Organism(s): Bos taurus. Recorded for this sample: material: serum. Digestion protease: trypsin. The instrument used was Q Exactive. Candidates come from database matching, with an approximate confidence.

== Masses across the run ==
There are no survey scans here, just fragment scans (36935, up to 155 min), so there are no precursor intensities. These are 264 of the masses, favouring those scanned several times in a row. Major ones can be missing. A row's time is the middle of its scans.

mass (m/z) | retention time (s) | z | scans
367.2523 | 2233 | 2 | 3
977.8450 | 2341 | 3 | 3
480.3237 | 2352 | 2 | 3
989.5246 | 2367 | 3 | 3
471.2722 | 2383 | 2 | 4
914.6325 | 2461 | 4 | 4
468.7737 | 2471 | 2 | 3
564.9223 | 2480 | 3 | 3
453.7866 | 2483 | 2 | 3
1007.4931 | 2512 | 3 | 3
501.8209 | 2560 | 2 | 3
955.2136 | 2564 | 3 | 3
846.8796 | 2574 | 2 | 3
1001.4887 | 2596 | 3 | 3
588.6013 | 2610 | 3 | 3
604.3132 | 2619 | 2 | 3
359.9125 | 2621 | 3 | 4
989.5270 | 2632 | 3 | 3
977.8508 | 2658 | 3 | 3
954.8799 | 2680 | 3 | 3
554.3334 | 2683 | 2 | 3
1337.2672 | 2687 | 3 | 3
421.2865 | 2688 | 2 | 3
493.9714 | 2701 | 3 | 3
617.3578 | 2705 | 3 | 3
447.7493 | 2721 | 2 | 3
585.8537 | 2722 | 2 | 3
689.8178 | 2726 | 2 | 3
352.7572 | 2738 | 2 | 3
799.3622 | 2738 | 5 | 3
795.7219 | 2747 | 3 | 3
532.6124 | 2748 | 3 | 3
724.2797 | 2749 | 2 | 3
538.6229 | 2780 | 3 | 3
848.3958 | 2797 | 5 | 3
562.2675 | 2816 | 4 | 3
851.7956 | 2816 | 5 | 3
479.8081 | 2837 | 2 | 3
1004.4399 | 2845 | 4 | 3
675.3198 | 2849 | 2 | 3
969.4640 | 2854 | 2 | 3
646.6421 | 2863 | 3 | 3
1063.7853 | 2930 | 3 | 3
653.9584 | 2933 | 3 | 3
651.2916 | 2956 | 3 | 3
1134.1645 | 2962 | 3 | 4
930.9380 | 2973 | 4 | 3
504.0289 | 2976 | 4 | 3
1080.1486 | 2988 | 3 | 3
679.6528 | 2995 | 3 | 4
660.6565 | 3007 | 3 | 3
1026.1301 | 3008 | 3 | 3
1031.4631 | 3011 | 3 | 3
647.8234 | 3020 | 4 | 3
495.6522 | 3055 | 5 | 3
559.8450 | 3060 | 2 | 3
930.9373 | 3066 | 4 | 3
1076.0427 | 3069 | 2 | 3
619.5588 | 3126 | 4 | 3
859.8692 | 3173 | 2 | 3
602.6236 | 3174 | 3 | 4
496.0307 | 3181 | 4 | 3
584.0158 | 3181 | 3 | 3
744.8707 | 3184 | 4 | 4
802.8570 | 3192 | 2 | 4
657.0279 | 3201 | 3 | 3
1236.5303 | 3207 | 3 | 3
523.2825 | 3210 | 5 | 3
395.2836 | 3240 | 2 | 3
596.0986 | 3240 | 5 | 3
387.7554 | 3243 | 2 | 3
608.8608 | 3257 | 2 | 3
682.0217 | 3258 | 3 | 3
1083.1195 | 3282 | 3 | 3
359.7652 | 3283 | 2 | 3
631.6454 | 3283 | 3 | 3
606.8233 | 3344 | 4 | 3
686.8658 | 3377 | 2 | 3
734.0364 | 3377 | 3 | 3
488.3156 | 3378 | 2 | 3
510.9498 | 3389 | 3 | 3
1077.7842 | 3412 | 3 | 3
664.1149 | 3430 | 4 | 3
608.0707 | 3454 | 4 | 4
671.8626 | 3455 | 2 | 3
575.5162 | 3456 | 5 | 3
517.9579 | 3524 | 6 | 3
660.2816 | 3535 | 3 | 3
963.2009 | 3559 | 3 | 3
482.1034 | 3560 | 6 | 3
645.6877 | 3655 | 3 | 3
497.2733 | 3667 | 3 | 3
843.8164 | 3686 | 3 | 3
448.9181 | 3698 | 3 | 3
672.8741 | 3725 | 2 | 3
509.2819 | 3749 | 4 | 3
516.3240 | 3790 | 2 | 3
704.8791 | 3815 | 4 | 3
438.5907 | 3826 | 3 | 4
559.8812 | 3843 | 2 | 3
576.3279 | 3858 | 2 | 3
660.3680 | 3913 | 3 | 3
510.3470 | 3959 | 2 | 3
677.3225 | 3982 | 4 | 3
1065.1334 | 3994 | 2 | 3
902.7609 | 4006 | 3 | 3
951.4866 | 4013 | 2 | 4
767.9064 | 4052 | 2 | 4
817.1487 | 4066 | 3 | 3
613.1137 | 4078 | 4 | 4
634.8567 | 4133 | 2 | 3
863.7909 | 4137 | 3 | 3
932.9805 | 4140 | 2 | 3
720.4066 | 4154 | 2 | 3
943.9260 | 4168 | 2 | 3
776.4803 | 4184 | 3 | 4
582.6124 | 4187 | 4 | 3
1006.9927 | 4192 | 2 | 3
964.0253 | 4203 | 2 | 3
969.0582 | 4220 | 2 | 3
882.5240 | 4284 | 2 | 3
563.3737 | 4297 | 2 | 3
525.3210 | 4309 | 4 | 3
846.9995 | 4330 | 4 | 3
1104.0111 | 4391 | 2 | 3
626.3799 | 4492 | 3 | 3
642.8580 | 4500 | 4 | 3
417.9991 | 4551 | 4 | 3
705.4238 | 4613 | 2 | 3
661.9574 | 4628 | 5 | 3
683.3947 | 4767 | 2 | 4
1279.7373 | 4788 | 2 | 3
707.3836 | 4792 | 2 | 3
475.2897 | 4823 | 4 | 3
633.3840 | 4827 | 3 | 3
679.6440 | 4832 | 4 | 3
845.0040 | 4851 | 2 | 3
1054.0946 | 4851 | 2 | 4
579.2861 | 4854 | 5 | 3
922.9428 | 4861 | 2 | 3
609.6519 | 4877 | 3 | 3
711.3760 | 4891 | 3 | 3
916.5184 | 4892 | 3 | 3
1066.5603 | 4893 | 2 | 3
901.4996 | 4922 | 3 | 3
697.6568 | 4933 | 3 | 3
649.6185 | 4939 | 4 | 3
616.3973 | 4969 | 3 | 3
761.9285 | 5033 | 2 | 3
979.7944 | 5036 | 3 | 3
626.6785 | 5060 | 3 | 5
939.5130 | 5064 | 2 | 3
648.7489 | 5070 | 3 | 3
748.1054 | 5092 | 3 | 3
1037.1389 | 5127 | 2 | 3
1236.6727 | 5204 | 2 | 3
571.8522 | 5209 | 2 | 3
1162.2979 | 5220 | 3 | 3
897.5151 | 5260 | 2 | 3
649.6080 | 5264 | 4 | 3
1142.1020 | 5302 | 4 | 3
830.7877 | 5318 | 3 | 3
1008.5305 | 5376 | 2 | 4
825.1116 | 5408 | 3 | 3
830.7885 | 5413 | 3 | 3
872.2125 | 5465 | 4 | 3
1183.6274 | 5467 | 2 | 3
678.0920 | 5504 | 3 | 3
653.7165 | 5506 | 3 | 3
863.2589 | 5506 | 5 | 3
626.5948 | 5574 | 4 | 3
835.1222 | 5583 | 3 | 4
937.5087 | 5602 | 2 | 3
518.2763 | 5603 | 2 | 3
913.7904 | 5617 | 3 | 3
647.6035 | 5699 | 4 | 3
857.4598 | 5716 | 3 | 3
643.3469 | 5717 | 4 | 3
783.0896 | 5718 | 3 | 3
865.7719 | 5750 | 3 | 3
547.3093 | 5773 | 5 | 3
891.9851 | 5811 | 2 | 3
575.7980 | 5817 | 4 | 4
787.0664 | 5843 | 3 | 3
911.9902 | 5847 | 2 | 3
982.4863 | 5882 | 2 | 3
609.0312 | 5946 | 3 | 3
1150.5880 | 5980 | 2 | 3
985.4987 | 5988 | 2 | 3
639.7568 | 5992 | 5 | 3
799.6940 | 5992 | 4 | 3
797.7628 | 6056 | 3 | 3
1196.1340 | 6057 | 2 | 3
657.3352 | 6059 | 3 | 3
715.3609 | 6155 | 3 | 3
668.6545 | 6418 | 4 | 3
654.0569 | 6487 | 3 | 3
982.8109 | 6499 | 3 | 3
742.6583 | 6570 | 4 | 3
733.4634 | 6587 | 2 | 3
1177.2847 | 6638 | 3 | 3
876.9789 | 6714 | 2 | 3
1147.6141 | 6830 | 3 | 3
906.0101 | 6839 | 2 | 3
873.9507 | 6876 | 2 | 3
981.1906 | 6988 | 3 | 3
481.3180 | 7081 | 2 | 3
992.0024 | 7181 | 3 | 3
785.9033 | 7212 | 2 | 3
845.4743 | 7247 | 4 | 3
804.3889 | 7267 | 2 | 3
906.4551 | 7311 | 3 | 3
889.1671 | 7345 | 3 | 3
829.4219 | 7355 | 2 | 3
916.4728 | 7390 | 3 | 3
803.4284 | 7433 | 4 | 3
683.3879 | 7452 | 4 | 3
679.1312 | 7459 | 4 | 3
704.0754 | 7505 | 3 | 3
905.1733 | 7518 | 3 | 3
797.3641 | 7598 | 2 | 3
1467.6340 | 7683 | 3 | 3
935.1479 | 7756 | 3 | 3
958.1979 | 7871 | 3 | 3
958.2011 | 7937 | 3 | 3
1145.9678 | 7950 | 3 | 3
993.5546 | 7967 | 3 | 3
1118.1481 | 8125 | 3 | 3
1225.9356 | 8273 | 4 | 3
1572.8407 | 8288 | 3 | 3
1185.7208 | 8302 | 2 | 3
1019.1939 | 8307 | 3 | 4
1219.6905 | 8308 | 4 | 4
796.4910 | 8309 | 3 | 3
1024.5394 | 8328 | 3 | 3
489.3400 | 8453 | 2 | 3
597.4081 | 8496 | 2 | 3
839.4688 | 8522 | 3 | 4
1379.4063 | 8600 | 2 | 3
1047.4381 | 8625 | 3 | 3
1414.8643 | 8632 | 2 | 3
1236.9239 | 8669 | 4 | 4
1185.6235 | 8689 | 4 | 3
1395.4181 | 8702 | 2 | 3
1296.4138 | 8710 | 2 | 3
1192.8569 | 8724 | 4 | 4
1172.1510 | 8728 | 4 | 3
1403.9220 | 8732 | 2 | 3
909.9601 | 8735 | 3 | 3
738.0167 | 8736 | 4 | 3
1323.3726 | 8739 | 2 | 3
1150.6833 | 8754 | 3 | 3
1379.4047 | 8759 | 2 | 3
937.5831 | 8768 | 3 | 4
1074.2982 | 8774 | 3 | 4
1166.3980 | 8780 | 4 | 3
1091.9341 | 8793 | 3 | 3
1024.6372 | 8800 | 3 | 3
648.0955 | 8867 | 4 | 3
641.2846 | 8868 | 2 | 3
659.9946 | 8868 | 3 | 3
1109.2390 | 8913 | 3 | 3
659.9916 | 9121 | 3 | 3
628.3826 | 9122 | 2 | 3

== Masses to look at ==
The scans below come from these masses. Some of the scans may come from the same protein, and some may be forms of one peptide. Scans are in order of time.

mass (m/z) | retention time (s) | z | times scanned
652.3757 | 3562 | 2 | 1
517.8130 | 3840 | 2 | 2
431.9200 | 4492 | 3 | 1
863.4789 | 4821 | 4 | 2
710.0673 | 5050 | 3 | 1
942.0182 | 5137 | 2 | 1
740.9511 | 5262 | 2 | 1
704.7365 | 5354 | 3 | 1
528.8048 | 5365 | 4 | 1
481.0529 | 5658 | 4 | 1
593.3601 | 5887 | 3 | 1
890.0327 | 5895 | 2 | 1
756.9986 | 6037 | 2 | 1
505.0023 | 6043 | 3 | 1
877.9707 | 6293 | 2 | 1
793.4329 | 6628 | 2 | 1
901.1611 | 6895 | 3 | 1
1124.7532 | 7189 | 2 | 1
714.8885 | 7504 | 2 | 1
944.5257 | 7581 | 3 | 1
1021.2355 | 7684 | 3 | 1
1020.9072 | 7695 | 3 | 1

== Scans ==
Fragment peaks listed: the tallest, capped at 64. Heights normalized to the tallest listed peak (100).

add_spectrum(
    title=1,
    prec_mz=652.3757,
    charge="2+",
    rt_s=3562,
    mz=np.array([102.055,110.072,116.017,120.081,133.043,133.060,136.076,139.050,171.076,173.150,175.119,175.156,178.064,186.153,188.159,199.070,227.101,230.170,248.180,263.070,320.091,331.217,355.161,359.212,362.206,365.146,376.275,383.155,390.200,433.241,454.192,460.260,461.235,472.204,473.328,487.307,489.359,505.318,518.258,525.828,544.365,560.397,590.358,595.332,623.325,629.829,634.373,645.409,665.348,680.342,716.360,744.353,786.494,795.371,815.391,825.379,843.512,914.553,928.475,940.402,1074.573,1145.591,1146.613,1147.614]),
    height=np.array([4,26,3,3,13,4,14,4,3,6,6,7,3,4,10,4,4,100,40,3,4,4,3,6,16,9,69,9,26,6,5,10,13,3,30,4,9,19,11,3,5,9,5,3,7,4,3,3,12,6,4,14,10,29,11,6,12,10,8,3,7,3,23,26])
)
Peaks accounted for: y1 = 376.275, y2 = 489.359, y3 = 560.397, y5 = 786.494, y6 = 843.512, y7 = 914.553, b1 = 390.200, b2 = 461.235, b3 = 518.258, b5 = 744.353, b6 = 815.391, b7 = 928.475, a1 = 362.206, a2 = 433.241, a5 = 716.360, int(AGPE) = 355.161, immonium E = 102.055, immonium C(cam) = 133.043, tag ion = 230.170
Potential peptides:
1) [+229.1629]-C[+57.0215]AGPEALK[+229.1629] (99%)
From: Leucine rich alpha-2-glycoprotein 1 (LRG1, A0AAA9TBW3)

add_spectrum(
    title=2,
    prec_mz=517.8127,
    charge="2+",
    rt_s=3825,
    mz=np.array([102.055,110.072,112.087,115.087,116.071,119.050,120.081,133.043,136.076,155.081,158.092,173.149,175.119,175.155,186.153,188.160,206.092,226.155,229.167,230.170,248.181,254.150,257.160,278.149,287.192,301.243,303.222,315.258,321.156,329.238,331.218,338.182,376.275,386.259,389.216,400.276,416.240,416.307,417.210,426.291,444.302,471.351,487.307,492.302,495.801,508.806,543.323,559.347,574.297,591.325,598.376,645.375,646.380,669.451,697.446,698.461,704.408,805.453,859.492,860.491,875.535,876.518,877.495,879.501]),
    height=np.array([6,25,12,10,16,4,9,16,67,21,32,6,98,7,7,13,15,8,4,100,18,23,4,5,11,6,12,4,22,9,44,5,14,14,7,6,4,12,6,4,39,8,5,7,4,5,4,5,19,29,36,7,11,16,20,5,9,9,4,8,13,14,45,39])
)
Peaks accounted for: y1 = 175.119, y2 = 338.182, y5 = 591.325, y6 = 704.408, b1 = 331.218, b2 = 444.302, b4 = 598.376, b5 = 697.446, y1-NH3 = 158.092, y2-NH3 = 321.156, y5-NH3 = 574.297, b2-H2O = 426.291, a1 = 303.222, a2 = 416.307, a5 = 669.451, prec-H2O 2+ = 508.806, int(PG) = 155.081, int(PGV) = 254.150, int(PGVY) = 417.210, immonium R-NH3 = 112.087, immonium Y = 136.076, tag ion = 230.170
Potential peptides:
1) [+229.1629]-TIPGVYR (95%)
From: Protein HP-25 homolog 2 (Q2KIU3)

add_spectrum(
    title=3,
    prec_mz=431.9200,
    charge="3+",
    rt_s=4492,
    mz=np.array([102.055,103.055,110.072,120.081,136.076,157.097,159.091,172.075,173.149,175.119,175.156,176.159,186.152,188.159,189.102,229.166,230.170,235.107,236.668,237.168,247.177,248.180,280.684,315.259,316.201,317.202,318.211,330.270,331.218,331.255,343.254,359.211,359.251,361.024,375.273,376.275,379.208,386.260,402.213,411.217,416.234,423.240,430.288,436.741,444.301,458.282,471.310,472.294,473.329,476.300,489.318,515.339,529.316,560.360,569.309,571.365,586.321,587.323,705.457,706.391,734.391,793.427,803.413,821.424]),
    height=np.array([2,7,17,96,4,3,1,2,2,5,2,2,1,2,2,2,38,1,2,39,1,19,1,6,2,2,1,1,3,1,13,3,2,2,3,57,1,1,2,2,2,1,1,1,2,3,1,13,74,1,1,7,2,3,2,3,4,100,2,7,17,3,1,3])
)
Peaks accounted for: y1 = 376.275, y2 = 473.329, y2 2+ = 237.168, y3 = 560.360, y3 2+ = 280.684, b1 = 343.254, b2 = 472.294, b3 = 587.323, b4 = 734.391, b5 = 821.424, y1-NH3 = 359.251, b3-H2O = 569.309, b5-H2O = 803.413, a1 = 315.259, a2 = 444.301, a4 = 706.391, a5 = 793.427, int(FS) = 235.107, immonium E = 102.055, immonium F = 120.081, tag ion = 230.170
Potential peptides:
1) [+229.1629]-LEDFSPK[+229.1629] (98%)
From: Leucine rich alpha-2-glycoprotein 1 (LRG1, A0AAA9TBW3)

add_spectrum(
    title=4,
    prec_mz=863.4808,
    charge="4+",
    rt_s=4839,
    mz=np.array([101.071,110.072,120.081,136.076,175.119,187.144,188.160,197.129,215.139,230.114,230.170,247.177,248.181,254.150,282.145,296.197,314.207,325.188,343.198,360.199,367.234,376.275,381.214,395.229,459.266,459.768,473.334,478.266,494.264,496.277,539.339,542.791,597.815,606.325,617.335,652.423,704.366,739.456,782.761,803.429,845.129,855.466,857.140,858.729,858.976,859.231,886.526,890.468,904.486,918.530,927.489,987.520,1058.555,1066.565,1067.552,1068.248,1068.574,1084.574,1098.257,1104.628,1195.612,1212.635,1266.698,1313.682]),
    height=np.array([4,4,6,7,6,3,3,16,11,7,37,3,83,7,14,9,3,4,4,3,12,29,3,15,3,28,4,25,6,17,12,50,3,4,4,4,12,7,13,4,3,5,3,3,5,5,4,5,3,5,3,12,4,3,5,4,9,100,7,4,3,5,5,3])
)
Peaks accounted for: none made
Potential peptides: none found

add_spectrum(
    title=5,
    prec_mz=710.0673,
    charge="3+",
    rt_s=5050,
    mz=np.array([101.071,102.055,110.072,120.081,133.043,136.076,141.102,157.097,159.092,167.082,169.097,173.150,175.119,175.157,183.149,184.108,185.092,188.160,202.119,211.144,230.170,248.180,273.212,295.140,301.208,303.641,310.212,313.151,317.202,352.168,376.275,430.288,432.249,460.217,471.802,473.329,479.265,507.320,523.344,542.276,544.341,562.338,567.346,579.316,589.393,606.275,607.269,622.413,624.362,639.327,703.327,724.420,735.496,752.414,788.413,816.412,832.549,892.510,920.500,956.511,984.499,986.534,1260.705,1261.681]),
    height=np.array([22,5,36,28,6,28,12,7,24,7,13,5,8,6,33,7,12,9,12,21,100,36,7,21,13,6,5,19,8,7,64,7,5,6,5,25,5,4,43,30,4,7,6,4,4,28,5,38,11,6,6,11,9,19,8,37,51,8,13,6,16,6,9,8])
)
Peaks accounted for: y1 = 376.275, y2 = 523.344, y3 = 622.413, y4 = 735.496, y5 = 832.549, b3 = 606.275, b4 = 703.327, b5 = 816.412, b7 = 984.499, b3-CH4SO = 542.276, b4-CH4SO = 639.327, b5-CH4SO = 752.414, b7-CH4SO = 920.500, a5 = 788.413, a7 = 956.511, int(PSQ-H2O) = 295.140, int(PIV) = 310.212, int(PSQ) = 313.151, immonium Q = 101.071, immonium F = 120.081, tag ion = 230.170
Potential peptides:
1) [+229.1629]-M[+15.9949]NDPLPAPSQPIVFK[+229.1629] (99%)
From: Protein HP-25 homolog 2 (Q2KIU3)

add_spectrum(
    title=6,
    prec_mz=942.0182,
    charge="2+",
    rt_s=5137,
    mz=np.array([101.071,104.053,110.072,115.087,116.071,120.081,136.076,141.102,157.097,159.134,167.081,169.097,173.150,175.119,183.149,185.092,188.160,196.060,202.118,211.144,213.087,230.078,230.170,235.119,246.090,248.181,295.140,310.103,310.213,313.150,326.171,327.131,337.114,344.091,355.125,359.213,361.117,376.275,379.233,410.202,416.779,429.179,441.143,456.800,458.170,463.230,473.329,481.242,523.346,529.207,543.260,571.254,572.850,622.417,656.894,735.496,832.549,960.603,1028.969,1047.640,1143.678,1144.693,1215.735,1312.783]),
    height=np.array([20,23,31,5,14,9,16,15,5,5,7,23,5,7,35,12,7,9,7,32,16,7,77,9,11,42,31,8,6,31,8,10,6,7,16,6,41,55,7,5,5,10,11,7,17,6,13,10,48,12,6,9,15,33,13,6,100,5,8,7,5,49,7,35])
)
Against scan 5, this peptide measures about 245.16 Da lighter. Recurring here: that scan's y1, y2, y3, y4 and y5. Shifted by that mass: that scan's b3 to 361.117, b4 to 458.170, b5 to 571.254.
Peaks accounted for: y1 = 376.275, y2 = 523.346, y3 = 622.417, y4 = 735.496, y5 = 832.549, y6 = 960.603, y7 = 1047.640, y8 = 1144.693, y8 2+ = 572.850, y9 = 1215.735, y10 = 1312.783, y10 2+ = 656.894, b2 = 246.090, b3 = 361.117, b4 = 458.170, b5 = 571.254, b3-NH3 = 344.091, b4-NH3 = 441.143, a5 = 543.260, int(PA-CO) = 141.102, int(PS-CO) = 157.097, int(PS-H2O) = 167.081, int(PA) = 169.097, int(PL-CO) = 183.149, int(PS) = 185.092, int(PL) = 211.144, int(DP) = 213.087, int(ND) = 230.078, int(PSQ-H2O) = 295.140, int(PIV) = 310.213, int(PSQ) = 313.150, int(DPL) = 326.171, int(NDP) = 327.131, int(PLPA) = 379.233, int(PSQP) = 410.202, int(PAPSQ) = 481.242, immonium Q = 101.071, immonium M = 104.053, immonium F = 120.081, tag ion = 230.170
Potential peptides:
1) MNDPLPAPSQPIVFK[+229.1629] (99%)
From: Protein HP-25 homolog 2 (Q2KIU3)

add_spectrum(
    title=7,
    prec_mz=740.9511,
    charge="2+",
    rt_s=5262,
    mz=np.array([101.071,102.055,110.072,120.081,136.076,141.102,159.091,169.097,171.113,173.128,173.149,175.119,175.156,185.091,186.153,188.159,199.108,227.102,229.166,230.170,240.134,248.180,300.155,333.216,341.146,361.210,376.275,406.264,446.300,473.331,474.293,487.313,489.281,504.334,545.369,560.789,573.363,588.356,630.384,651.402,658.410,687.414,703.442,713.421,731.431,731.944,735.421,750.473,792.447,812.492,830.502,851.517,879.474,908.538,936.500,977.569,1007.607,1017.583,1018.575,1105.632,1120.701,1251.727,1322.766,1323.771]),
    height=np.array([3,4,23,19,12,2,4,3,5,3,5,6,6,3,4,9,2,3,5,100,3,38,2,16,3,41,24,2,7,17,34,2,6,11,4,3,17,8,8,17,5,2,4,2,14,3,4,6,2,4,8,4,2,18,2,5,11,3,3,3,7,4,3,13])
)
Peaks accounted for: y1 = 376.275, y2 = 504.334, y3 = 651.402, y4 = 750.473, y5 = 851.517, y6 = 908.538, y7 = 1007.607, y8 = 1120.701, b1 = 361.210, b2 = 474.293, b3 = 573.363, b4 = 630.384, b5 = 731.431, b6 = 830.502, b7 = 977.569, b8 = 1105.632, y2-NH3 = 487.313, b5-H2O = 713.421, b6-H2O = 812.492, a1 = 333.216, a2 = 446.300, a3 = 545.369, prec-H2O 2+ = 731.944, immonium Q = 101.071, immonium F = 120.081, tag ion = 230.170
Potential peptides:
1) [+229.1629]-MLVGTVFQK[+229.1629] (99%)
From: Paraoxonase (PON1, Q2KIW1)

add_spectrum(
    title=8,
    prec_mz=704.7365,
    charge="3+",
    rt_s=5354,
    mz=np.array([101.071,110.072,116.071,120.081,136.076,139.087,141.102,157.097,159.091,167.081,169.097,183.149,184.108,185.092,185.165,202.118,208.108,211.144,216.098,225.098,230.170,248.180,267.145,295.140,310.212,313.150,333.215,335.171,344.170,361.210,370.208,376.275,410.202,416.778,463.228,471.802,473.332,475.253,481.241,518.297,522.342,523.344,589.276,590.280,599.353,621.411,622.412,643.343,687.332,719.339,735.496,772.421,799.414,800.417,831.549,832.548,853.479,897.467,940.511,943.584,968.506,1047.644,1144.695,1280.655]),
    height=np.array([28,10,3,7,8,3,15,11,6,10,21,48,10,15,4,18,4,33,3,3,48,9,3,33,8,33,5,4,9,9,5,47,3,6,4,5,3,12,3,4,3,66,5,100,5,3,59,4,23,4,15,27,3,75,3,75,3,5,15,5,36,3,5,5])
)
Against scan 6, the neutral mass is about 229.17 Da heavier. Recurring here: that scan's y1, y2, y3, y4, y5, y7 and y8. Moved by the same mass: that scan's b2 to 475.253, b3 to 590.280, b4 to 687.332, b5 to 800.417.
Peaks accounted for: y1 = 376.275, y2 = 523.344, y3 = 622.412, y4 = 735.496, y5 = 832.548, y5 2+ = 416.778, y7 = 1047.644, y8 = 1144.695, b1 = 361.210, b2 = 475.253, b3 = 590.280, b4 = 687.332, b5 = 800.417, b6 = 897.467, b7 = 968.506, b10 = 1280.655, y6-NH3 = 943.584, a1 = 333.215, a5 = 772.421, a7 = 940.511, int(PA-CO) = 141.102, int(PS-CO) = 157.097, int(PS-H2O) = 167.081, int(PA) = 169.097, int(PL-CO) = 183.149, int(PS) = 185.092, int(PL) = 211.144, int(SQ) = 216.098, int(PSQ-H2O) = 295.140, int(PIV) = 310.212, int(PSQ) = 313.150, int(PSQP) = 410.202, int(PAPSQ) = 481.241, immonium Q = 101.071, immonium F = 120.081, tag ion = 230.170
Potential peptides:
1) [+229.1629]-MNDPLPAPSQPIVFK[+229.1629] (99%)
From: Protein HP-25 homolog 2 (Q2KIU3)

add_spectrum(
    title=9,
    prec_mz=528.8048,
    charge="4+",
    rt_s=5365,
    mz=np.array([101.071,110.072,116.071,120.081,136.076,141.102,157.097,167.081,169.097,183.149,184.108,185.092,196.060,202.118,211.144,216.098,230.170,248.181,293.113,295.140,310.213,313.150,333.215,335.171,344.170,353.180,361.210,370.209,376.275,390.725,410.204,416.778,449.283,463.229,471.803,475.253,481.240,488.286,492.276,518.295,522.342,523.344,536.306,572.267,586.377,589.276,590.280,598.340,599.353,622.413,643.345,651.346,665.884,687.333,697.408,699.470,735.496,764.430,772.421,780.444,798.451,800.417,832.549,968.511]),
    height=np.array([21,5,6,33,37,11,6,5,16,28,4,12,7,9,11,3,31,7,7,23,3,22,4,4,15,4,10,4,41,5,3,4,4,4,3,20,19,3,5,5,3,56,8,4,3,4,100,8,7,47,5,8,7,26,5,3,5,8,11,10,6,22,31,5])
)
The same neutral mass as scan 8, in a different charge state and at about the same time. The peaks in common include that scan's b5, b7, y1, y2, y3, y4, y5 and y5 2+.
Peaks accounted for: y1 = 376.275, y2 = 523.344, y3 = 622.413, y4 = 735.496, y5 = 832.549, y5 2+ = 416.778, b1 = 361.210, b2 = 475.253, b3 = 590.280, b4 = 687.333, b5 = 800.417, b7 = 968.511, b3-H2O = 572.267, a1 = 333.215, a5 = 772.421, int(PA-CO) = 141.102, int(PS-CO) = 157.097, int(PS-H2O) = 167.081, int(PA) = 169.097, int(PL-CO) = 183.149, int(PS) = 185.092, int(PL) = 211.144, int(SQ) = 216.098, int(PSQ-H2O) = 295.140, int(PIV) = 310.213, int(PSQ) = 313.150, int(PAPS) = 353.180, int(PSQP) = 410.204, int(PAPSQ) = 481.240, immonium Q = 101.071, immonium F = 120.081, tag ion = 230.170
Potential peptides:
1) [+229.1629]-MNDPLPAPSQPIVFK[+229.1629] (99%)
From: Protein HP-25 homolog 2 (Q2KIU3)

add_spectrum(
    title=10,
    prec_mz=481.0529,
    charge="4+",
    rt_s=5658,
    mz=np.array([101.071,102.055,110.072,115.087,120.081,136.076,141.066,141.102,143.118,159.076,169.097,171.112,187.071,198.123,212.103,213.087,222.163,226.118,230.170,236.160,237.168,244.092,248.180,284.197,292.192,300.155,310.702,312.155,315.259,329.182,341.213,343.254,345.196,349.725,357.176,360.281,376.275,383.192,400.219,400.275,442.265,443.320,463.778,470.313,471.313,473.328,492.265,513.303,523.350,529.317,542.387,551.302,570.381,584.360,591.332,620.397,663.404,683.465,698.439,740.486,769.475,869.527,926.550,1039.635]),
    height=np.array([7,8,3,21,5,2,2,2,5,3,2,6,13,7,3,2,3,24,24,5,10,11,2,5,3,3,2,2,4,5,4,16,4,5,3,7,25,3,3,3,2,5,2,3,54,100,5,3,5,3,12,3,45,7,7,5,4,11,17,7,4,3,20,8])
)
Peaks accounted for: y1 = 376.275, y2 = 473.328, y2 2+ = 237.168, y4 = 698.439, y4 2+ = 349.725, y5 = 769.475, b1 = 343.254, b2 = 471.313, b3 = 570.381, b4 = 683.465, b5 = 740.486, b6 = 869.527, b7 = 926.550, b8 = 1039.635, y3-NH3 = 584.360, y4-NH3 2+ = 341.213, a1 = 315.259, a2 = 443.320, a3 = 542.387, int(AP-CO) = 141.102, int(LG-CO) = 143.118, int(GE-CO) = 159.076, int(AP) = 169.097, int(LG) = 171.112, int(GE) = 187.071, int(PQ-CO) = 198.123, int(PQ) = 226.118, int(GEG) = 244.092, int(GLL) = 284.197, int(LGE) = 300.155, int(LGEG) = 357.176, immonium Q = 101.071, immonium E = 102.055, tag ion = 230.170
Potential peptides:
1) [+229.1629]-LQVLGEGLLAPQPK[+229.1629] (99%)
From: Leucine rich alpha-2-glycoprotein 1 (LRG1, A0AAA9TBW3)

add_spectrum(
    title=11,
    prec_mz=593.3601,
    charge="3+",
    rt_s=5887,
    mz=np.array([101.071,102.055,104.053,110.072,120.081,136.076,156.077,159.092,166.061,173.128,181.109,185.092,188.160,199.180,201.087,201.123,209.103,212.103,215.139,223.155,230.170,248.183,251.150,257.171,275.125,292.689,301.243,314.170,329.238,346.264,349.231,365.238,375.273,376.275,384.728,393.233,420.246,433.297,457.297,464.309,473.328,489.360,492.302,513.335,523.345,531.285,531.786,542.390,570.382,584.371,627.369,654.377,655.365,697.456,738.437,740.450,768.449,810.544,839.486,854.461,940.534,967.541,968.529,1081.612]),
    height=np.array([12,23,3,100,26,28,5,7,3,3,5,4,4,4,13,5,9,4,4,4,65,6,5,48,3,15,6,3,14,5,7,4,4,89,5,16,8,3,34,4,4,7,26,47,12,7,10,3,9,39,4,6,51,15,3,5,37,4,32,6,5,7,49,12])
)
Peaks accounted for: y1 = 376.275, y2 = 513.335, y2 2+ = 257.171, y3 = 584.371, y3 2+ = 292.689, y4 = 697.456, y4 2+ = 349.231, y5 = 810.544, b1 = 393.233, b2 = 492.302, b3 = 655.365, b4 = 768.449, b5 = 839.486, b6 = 968.529, b7 = 1081.612, a1 = 365.238, a2 = 464.309, a3 = 627.369, a4 = 740.450, a6 = 940.534, int(AH-CO) = 181.109, int(AE) = 201.087, int(AH) = 209.103, int(IAE) = 314.170, immonium E = 102.055, immonium H = 110.072, immonium Y = 136.076, tag ion = 230.170
Potential peptides:
1) [+229.1629]-YVYIAELLAHK[+229.1629] (99%)
From: Paraoxonase (PON1, Q2KIW1)

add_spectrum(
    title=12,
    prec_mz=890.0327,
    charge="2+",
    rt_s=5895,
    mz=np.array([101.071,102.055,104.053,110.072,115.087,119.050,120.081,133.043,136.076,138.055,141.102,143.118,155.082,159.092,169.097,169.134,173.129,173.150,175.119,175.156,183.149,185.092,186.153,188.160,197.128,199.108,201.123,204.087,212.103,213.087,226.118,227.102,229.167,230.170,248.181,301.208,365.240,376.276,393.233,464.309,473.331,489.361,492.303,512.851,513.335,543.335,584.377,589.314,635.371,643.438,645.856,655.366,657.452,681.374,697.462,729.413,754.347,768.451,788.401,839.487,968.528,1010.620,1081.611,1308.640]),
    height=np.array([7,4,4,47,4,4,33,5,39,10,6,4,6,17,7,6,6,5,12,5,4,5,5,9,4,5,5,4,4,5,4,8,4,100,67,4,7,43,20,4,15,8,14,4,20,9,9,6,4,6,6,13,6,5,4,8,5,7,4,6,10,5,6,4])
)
Peaks accounted for: y1 = 376.276, y2 = 513.335, y3 = 584.377, y4 = 697.462, y7 = 1010.620, b1 = 393.233, b2 = 492.303, b3 = 655.366, b4 = 768.451, b5 = 839.487, b6 = 968.528, b7 = 1081.611, y9-NH3 2+ = 635.371, a1 = 365.240, a2 = 464.309, immonium E = 102.055, immonium H = 110.072, immonium Y = 136.076, tag ion = 230.170
Potential peptides:
1) [+229.1629]-YVYIAELLAHK[+229.1629] as its M+1 isotope (99%)
From: Paraoxonase (PON1, Q2KIW1)

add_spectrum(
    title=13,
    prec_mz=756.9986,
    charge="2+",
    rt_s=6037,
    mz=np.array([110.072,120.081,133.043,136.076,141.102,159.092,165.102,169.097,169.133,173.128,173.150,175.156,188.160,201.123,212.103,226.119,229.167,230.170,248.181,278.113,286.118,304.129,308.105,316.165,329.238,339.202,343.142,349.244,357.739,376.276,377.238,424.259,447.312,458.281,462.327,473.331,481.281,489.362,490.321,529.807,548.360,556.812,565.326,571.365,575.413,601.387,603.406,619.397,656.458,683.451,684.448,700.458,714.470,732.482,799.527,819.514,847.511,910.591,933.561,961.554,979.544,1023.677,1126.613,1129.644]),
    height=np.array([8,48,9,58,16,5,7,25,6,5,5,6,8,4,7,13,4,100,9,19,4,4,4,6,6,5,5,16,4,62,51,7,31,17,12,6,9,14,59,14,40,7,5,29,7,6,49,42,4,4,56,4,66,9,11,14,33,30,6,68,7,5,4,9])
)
Peaks accounted for: y1 = 376.276, y2 = 489.362, y4 = 714.470, y4 2+ = 357.739, y6 = 910.591, y7 = 1023.677, b1 = 377.238, b2 = 490.321, b3 = 603.406, b4 = 700.458, b5 = 799.527, a1 = 349.244, a2 = 462.327, a3 = 575.413, int(PQL) = 339.202, immonium F = 120.081, tag ion = 230.170
Potential peptides:
1) [+229.1629]-FLLPVPQLK[+229.1629] (99%)
From: Leucine rich alpha-2-glycoprotein 1 (LRG1, A0AAA9TBW3)

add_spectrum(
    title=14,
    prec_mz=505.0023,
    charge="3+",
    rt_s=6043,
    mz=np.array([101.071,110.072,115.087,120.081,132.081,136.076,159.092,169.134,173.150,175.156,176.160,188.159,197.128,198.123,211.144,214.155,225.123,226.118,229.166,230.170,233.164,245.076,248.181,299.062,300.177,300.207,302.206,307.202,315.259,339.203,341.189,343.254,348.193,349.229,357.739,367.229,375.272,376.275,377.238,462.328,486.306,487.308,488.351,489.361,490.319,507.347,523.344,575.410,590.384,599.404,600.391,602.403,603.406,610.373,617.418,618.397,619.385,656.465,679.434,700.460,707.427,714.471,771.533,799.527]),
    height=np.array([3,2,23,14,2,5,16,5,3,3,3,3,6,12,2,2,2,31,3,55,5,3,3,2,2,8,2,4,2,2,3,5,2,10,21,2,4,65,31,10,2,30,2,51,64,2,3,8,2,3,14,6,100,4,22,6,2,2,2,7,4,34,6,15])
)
Same neutral mass as scan 13, at another charge and at about the same time. Recurring here: scan 13's b2, b3, b4, b5, y1, y2, y4 and y4 2+.
Peaks accounted for: y1 = 376.275, y2 = 489.361, y3 = 617.418, y4 = 714.471, y4 2+ = 357.739, b1 = 377.238, b2 = 490.319, b3 = 603.406, b4 = 700.460, b5 = 799.527, y3-H2O = 599.404, y3-NH3 = 600.391, y4-NH3 2+ = 349.229, a2 = 462.328, a3 = 575.410, a5 = 771.533, int(PV-CO) = 169.134, int(PV) = 197.128, int(PQ-CO) = 198.123, int(LP) = 211.144, int(PQ) = 226.118, int(PQL) = 339.203, immonium Q = 101.071, immonium F = 120.081, tag ion = 230.170
Potential peptides:
1) [+229.1629]-FLLPVPQLK[+229.1629] (99%)
From: Leucine rich alpha-2-glycoprotein 1 (LRG1, A0AAA9TBW3)

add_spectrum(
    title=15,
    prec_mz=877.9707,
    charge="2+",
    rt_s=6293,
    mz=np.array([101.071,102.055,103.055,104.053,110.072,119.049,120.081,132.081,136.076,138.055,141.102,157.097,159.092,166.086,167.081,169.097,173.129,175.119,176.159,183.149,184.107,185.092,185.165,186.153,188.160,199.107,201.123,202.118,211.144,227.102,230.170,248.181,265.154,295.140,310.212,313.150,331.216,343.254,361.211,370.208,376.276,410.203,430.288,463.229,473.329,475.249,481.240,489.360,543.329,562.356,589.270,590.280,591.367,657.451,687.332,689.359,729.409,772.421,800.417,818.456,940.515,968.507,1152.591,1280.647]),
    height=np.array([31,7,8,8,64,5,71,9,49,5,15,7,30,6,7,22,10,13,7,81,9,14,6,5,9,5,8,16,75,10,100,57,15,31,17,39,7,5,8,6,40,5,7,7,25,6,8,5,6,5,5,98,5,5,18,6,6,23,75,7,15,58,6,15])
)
Against scan 8, this peptide measures about 357.26 Da lighter. The peaks in common include that scan's b1, b2, b3, b4, b5, b7 and b10. Moved by the same mass: that scan's y2 to 166.086 (y1 here), y3 to 265.154 (y2 here).
Peaks accounted for: y1 = 166.086, y2 = 265.154, b1 = 361.211, b2 = 475.249, b3 = 590.280, b4 = 687.332, b5 = 800.417, b7 = 968.507, b9 = 1152.591, b10 = 1280.647, a5 = 772.421, a7 = 940.515, int(PSQ-H2O) = 295.140, int(PIV) = 310.212, int(PSQ) = 313.150, int(PSQP) = 410.203, int(PAPSQ) = 481.240, immonium Q = 101.071, immonium M = 104.053, immonium F = 120.081, tag ion = 230.170
Potential peptides:
1) [+229.1629]-MNDPLPAPSQPIVF (99%)
From: Protein HP-25 homolog 2 (Q2KIU3)

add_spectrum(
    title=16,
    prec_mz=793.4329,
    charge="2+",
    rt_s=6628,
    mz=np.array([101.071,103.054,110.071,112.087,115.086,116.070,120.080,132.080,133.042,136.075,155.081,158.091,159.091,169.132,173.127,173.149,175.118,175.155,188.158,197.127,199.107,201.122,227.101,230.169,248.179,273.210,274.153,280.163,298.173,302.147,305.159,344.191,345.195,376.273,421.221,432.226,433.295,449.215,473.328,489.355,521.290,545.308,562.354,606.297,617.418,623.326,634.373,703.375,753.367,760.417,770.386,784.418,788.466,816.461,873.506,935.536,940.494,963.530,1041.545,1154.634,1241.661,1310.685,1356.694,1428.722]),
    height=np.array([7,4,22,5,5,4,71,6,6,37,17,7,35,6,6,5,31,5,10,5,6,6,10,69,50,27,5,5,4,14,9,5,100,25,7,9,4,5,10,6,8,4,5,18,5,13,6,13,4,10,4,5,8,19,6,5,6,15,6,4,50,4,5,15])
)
Peaks accounted for: y1 = 175.118, y5 = 623.326, y6 = 770.386, y8 = 940.494, y9 = 1041.545, y10 = 1154.634, y11 = 1241.661, b1 = 345.195, b2 = 432.226, b3 = 545.308, b5 = 703.375, b6 = 816.461, b7 = 963.530, y1-NH3 = 158.091, y2-NH3 = 305.159, y5-NH3 = 606.297, y6-NH3 = 753.367, a6 = 788.466, a7 = 935.536, prec-H2O 2+ = 784.418, int(PG) = 155.081, int(SL-CO) = 173.127, int(SL) = 201.122, int(FPG) = 302.147, int(FPGF) = 449.215, immonium R-NH3 = 112.087, immonium F = 120.080, tag ion = 230.169
Potential peptides:
1) [+229.1629]-N[+0.9840]SLTGLFPGFFR (99%)
From: Leucine rich alpha-2-glycoprotein 1 (LRG1, A0AAA9TBW3)

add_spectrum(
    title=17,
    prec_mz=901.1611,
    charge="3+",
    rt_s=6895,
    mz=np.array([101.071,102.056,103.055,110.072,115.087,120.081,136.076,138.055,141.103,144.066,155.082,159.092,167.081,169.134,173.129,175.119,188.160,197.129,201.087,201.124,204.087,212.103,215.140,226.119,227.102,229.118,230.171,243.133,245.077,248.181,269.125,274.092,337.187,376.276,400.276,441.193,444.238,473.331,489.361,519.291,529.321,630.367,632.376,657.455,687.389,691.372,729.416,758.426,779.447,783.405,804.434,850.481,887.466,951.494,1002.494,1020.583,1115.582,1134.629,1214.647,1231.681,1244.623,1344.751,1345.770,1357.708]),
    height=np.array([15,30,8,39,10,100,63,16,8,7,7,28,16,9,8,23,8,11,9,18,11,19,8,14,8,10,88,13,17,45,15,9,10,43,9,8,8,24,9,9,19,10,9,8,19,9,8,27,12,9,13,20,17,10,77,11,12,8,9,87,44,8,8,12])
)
Peaks accounted for: y1 = 175.119, y5 = 519.291, y6 = 632.376, y7 = 779.447, y8 = 850.481, y10 = 1020.583, y11 = 1134.629, y12 = 1231.681, b2 = 400.276, b3 = 529.321, b4 = 630.367, b5 = 687.389, b6 = 758.426, b7 = 887.466, b8 = 1002.494, b9 = 1115.582, b10 = 1244.623, b11 = 1357.708, y12-NH3 = 1214.647, int(IS-CO) = 173.129, int(AE) = 201.087, int(IS) = 201.124, int(PN) = 212.103, int(IE-CO) = 215.140, int(DL) = 229.118, int(IE) = 243.133, int(ED) = 245.077, int(PNG) = 269.125, immonium E = 102.056, immonium F = 120.081, tag ion = 230.171
Potential peptides:
1) [+229.1629]-GIETGAEDLEILPNGLAFISSGLR (99%)
From: Paraoxonase (PON1, Q2KIW1)

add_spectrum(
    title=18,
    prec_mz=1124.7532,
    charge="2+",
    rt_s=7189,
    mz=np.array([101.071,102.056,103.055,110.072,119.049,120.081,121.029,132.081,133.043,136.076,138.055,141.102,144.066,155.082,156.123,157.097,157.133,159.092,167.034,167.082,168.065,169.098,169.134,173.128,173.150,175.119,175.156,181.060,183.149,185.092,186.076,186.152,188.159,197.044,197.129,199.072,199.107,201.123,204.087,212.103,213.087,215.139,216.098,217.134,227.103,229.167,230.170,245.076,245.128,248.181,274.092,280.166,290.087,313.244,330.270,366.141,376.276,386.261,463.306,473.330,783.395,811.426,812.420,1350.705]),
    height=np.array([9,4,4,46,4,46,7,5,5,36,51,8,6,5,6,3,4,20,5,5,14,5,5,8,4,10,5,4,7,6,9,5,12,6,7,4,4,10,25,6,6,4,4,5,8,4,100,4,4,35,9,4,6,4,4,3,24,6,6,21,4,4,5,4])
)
Peaks accounted for: none made
Potential peptides: none found

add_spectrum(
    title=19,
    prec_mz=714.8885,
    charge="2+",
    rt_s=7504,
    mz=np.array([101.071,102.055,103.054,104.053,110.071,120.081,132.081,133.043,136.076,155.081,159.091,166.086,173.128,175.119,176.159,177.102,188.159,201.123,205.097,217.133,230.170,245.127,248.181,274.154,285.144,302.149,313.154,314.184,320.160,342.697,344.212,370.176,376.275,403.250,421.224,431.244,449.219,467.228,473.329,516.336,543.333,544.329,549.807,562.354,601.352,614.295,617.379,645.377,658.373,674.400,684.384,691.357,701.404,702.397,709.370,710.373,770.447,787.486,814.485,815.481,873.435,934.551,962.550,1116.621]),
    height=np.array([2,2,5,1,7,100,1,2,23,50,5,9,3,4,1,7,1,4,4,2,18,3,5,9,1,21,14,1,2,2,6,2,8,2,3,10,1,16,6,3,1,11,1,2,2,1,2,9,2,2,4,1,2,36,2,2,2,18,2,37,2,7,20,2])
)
Peaks accounted for: y1 = 166.086, y2 = 313.154, y3 = 370.176, y4 = 467.228, y5 = 614.295, b1 = 344.212, b2 = 431.244, b3 = 544.329, b4 = 645.377, b5 = 702.397, b6 = 815.481, b7 = 962.550, b9 = 1116.621, y4-H2O = 449.219, b5-H2O = 684.384, a2 = 403.250, a3 = 516.336, a4 = 617.379, a5 = 674.400, a6 = 787.486, a7 = 934.551, int(PG) = 155.081, int(SL-CO) = 173.128, int(GF-CO) = 177.102, int(SL) = 201.123, int(GF) = 205.097, int(FP-CO) = 217.133, int(FP) = 245.127, int(FPG) = 302.149, immonium F = 120.081, tag ion = 230.170
Potential peptides:
1) [+229.1629]-NSLTGLFPGFF (99%)
From: Leucine rich alpha-2-glycoprotein 1 (LRG1, A0AAA9TBW3)

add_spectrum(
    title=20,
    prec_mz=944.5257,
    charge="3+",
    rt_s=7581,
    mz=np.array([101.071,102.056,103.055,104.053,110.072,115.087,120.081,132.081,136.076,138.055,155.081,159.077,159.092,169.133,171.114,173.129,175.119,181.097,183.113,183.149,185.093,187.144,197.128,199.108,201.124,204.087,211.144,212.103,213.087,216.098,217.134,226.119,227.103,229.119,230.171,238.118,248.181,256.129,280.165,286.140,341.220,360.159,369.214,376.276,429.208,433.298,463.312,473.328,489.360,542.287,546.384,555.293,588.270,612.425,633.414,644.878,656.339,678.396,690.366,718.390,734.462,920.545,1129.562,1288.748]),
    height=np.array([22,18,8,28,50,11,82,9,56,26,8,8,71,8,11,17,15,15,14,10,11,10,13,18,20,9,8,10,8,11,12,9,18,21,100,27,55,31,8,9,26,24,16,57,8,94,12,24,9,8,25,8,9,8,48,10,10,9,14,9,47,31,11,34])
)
Peaks accounted for: y1 = 376.276, y2 = 433.298, y3 = 546.384, y4 = 633.414, y5 = 734.462, y6 = 920.545, y10 = 1288.748, y10 2+ = 644.878, b2 = 229.119, b3 = 360.159, b5 = 588.270, b10 = 1129.562, a2 = 201.124, int(PTG-H2O) = 238.118, int(PTG) = 256.129, int(NLL) = 341.220, int(PTGL) = 369.214, int(LSNN) = 429.208, int(PTGLW) = 555.293, int(PTGLWT) = 656.339, immonium M = 104.053, immonium W = 159.092, tag ion = 230.171
Potential peptides:
1) LDMLDLSNNLLTTVPTGLWTSLGK[+229.1629] (90%)
From: Leucine rich alpha-2-glycoprotein 1 (LRG1, A0AAA9TBW3)

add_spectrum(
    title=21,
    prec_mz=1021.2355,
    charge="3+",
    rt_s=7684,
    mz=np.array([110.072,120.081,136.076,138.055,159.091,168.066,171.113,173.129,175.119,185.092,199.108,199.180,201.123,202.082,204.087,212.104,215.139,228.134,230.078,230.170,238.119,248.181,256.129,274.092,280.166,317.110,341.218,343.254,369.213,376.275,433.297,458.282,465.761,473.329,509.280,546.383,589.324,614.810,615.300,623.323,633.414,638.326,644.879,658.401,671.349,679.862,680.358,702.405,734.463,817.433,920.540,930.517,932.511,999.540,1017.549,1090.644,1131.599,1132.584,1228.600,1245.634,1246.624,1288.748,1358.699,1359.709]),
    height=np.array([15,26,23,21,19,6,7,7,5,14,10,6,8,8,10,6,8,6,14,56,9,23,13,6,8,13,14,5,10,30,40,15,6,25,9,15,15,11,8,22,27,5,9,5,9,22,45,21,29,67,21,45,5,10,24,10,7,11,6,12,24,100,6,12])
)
Peaks accounted for: y1 = 376.275, y2 = 433.297, y3 = 546.383, y4 = 633.414, y5 = 734.463, y6 = 920.540, y8 = 1090.644, y10 = 1288.748, y10 2+ = 644.879, b1 = 343.254, b2 = 458.282, b3 = 589.324, b4 = 702.405, b5 = 817.433, b6 = 930.517, b7 = 1017.549, b8 = 1131.599, b9 = 1245.634, b7-H2O = 999.540, b9-NH3 = 1228.600, int(GL) = 171.113, int(LS-CO) = 173.129, int(PT) = 199.108, int(LS) = 201.123, int(SN) = 202.082, int(LT) = 215.139, int(NL) = 228.134, int(PTG-H2O) = 238.119, int(PTG) = 256.129, int(NLL) = 341.218, int(PTGL) = 369.213, immonium W = 159.091, tag ion = 230.170
Potential peptides:
1) [+229.1629]-LDMLDLSNNLLTTVPTGLWTSLGK[+229.1629] as its M+1 isotope (25%)
2) [+229.1629]-LDMLDLSN[+0.9840]NLLTTVPTGLWTSLGK[+229.1629] (20%)
3) [+229.1629]-LDMLDLSNN[+0.9840]LLTTVPTGLWTSLGK[+229.1629] (15%)
From: Leucine rich alpha-2-glycoprotein 1 (LRG1, A0AAA9TBW3), if the peptide is right

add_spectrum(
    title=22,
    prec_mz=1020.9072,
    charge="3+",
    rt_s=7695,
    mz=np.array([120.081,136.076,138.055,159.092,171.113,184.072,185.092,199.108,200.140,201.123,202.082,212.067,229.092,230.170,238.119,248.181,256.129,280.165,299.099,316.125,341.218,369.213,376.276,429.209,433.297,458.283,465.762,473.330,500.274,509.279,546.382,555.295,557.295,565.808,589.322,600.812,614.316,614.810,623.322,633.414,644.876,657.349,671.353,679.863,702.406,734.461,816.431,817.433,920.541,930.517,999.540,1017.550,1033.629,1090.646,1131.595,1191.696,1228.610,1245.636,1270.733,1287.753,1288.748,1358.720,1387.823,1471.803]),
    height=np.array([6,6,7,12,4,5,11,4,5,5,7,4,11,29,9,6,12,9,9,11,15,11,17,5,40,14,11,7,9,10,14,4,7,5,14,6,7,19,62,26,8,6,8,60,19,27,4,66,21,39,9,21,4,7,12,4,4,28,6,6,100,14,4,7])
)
Compared with scan 20, this peptide measures about 229.14 Da heavier. The peaks in common include that scan's y1, y2, y3, y4, y5, y6, y10 and y10 2+. Shifted by that mass: that scan's b5 to 817.433, b10 to 1358.720.
Peaks accounted for: y1 = 376.276, y2 = 433.297, y3 = 546.382, y4 = 633.414, y5 = 734.461, y6 = 920.541, y7 = 1033.629, y8 = 1090.646, y9 = 1191.696, y10 = 1288.748, y10 2+ = 644.876, y11 = 1387.823, b2 = 458.283, b3 = 589.322, b4 = 702.406, b5 = 817.433, b6 = 930.517, b7 = 1017.550, b8 = 1131.595, b9 = 1245.636, b10 = 1358.720, b11 = 1471.803, y10-H2O = 1270.733, b7-H2O = 999.540, b9-NH3 = 1228.610, int(GL) = 171.113, int(SN-H2O) = 184.072, int(PT) = 199.108, int(LS) = 201.123, int(SN) = 202.082, int(NN) = 229.092, int(PTG-H2O) = 238.119, int(PTG) = 256.129, int(SNN) = 316.125, int(NLL) = 341.218, int(PTGL) = 369.213, int(LSNN) = 429.209, int(PTGLW) = 555.295, immonium W = 159.092, tag ion = 230.170
Potential peptides:
1) [+229.1629]-LDMLDLSNNLLTTVPTGLWTSLGK[+229.1629] (99%)
From: Leucine rich alpha-2-glycoprotein 1 (LRG1, A0AAA9TBW3)

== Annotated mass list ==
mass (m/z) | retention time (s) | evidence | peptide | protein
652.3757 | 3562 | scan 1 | [+229.1629]-C[+57.0215]AGPEALK[+229.1629] | LRG1
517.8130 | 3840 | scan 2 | [+229.1629]-TIPGVYR | Protein HP-25 homolog 2 (Q2KIU3)
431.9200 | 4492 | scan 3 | [+229.1629]-LEDFSPK[+229.1629] | LRG1
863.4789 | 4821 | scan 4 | unassigned | -
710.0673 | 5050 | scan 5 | [+229.1629]-M[+15.9949]NDPLPAPSQPIVFK[+229.1629] | Protein HP-25 homolog 2 (Q2KIU3)
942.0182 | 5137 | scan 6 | MNDPLPAPSQPIVFK[+229.1629] | Protein HP-25 homolog 2 (Q2KIU3)
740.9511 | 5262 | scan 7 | [+229.1629]-MLVGTVFQK[+229.1629] | PON1
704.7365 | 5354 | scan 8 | [+229.1629]-MNDPLPAPSQPIVFK[+229.1629] | Protein HP-25 homolog 2 (Q2KIU3)
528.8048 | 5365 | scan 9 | [+229.1629]-MNDPLPAPSQPIVFK[+229.1629] | Protein HP-25 homolog 2 (Q2KIU3)
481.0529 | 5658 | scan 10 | [+229.1629]-LQVLGEGLLAPQPK[+229.1629] | LRG1
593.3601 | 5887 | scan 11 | [+229.1629]-YVYIAELLAHK[+229.1629] | PON1
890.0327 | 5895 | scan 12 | [+229.1629]-YVYIAELLAHK[+229.1629] as its M+1 isotope | PON1
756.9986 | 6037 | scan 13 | [+229.1629]-FLLPVPQLK[+229.1629] | LRG1
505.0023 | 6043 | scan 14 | [+229.1629]-FLLPVPQLK[+229.1629] | LRG1
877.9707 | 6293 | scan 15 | [+229.1629]-MNDPLPAPSQPIVF | Protein HP-25 homolog 2 (Q2KIU3)
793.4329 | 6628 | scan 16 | [+229.1629]-N[+0.9840]SLTGLFPGFFR | LRG1
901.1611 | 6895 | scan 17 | [+229.1629]-GIETGAEDLEILPNGLAFISSGLR | PON1
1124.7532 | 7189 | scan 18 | unassigned | -
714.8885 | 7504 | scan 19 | [+229.1629]-NSLTGLFPGFF | LRG1
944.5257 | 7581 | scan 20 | LDMLDLSNNLLTTVPTGLWTSLGK[+229.1629] | LRG1
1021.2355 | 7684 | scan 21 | [+229.1629]-LDMLDLSNNLLTTVPTGLWTSLGK[+229.1629] as its M+1 isotope (only a guess) | LRG1, if the peptide is right
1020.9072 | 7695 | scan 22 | [+229.1629]-LDMLDLSNNLLTTVPTGLWTSLGK[+229.1629] | LRG1

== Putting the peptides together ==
- Scans 1, 3, 10, 13, 14, 16, 19, 20 and 22: 7 peptides of Leucine rich alpha-2-glycoprotein 1 (LRG1, A0AAA9TBW3). These scans cover residues 116-131, 138-149, 236-249, 274-297 and 341-348 of its 359 residues. Scan 21 may belong here too.
- Scans 2, 5, 6, 8, 9 and 15: 3 peptides of Protein HP-25 homolog 2 (Q2KIU3). These scans cover residues 93-107 and 127-133 of its 215 residues.
- Scans 7, 11, 12 and 17: 3 peptides of Paraoxonase (PON1, Q2KIW1). These scans cover residues 47-70, 234-244 and 341-349 of its 355 residues.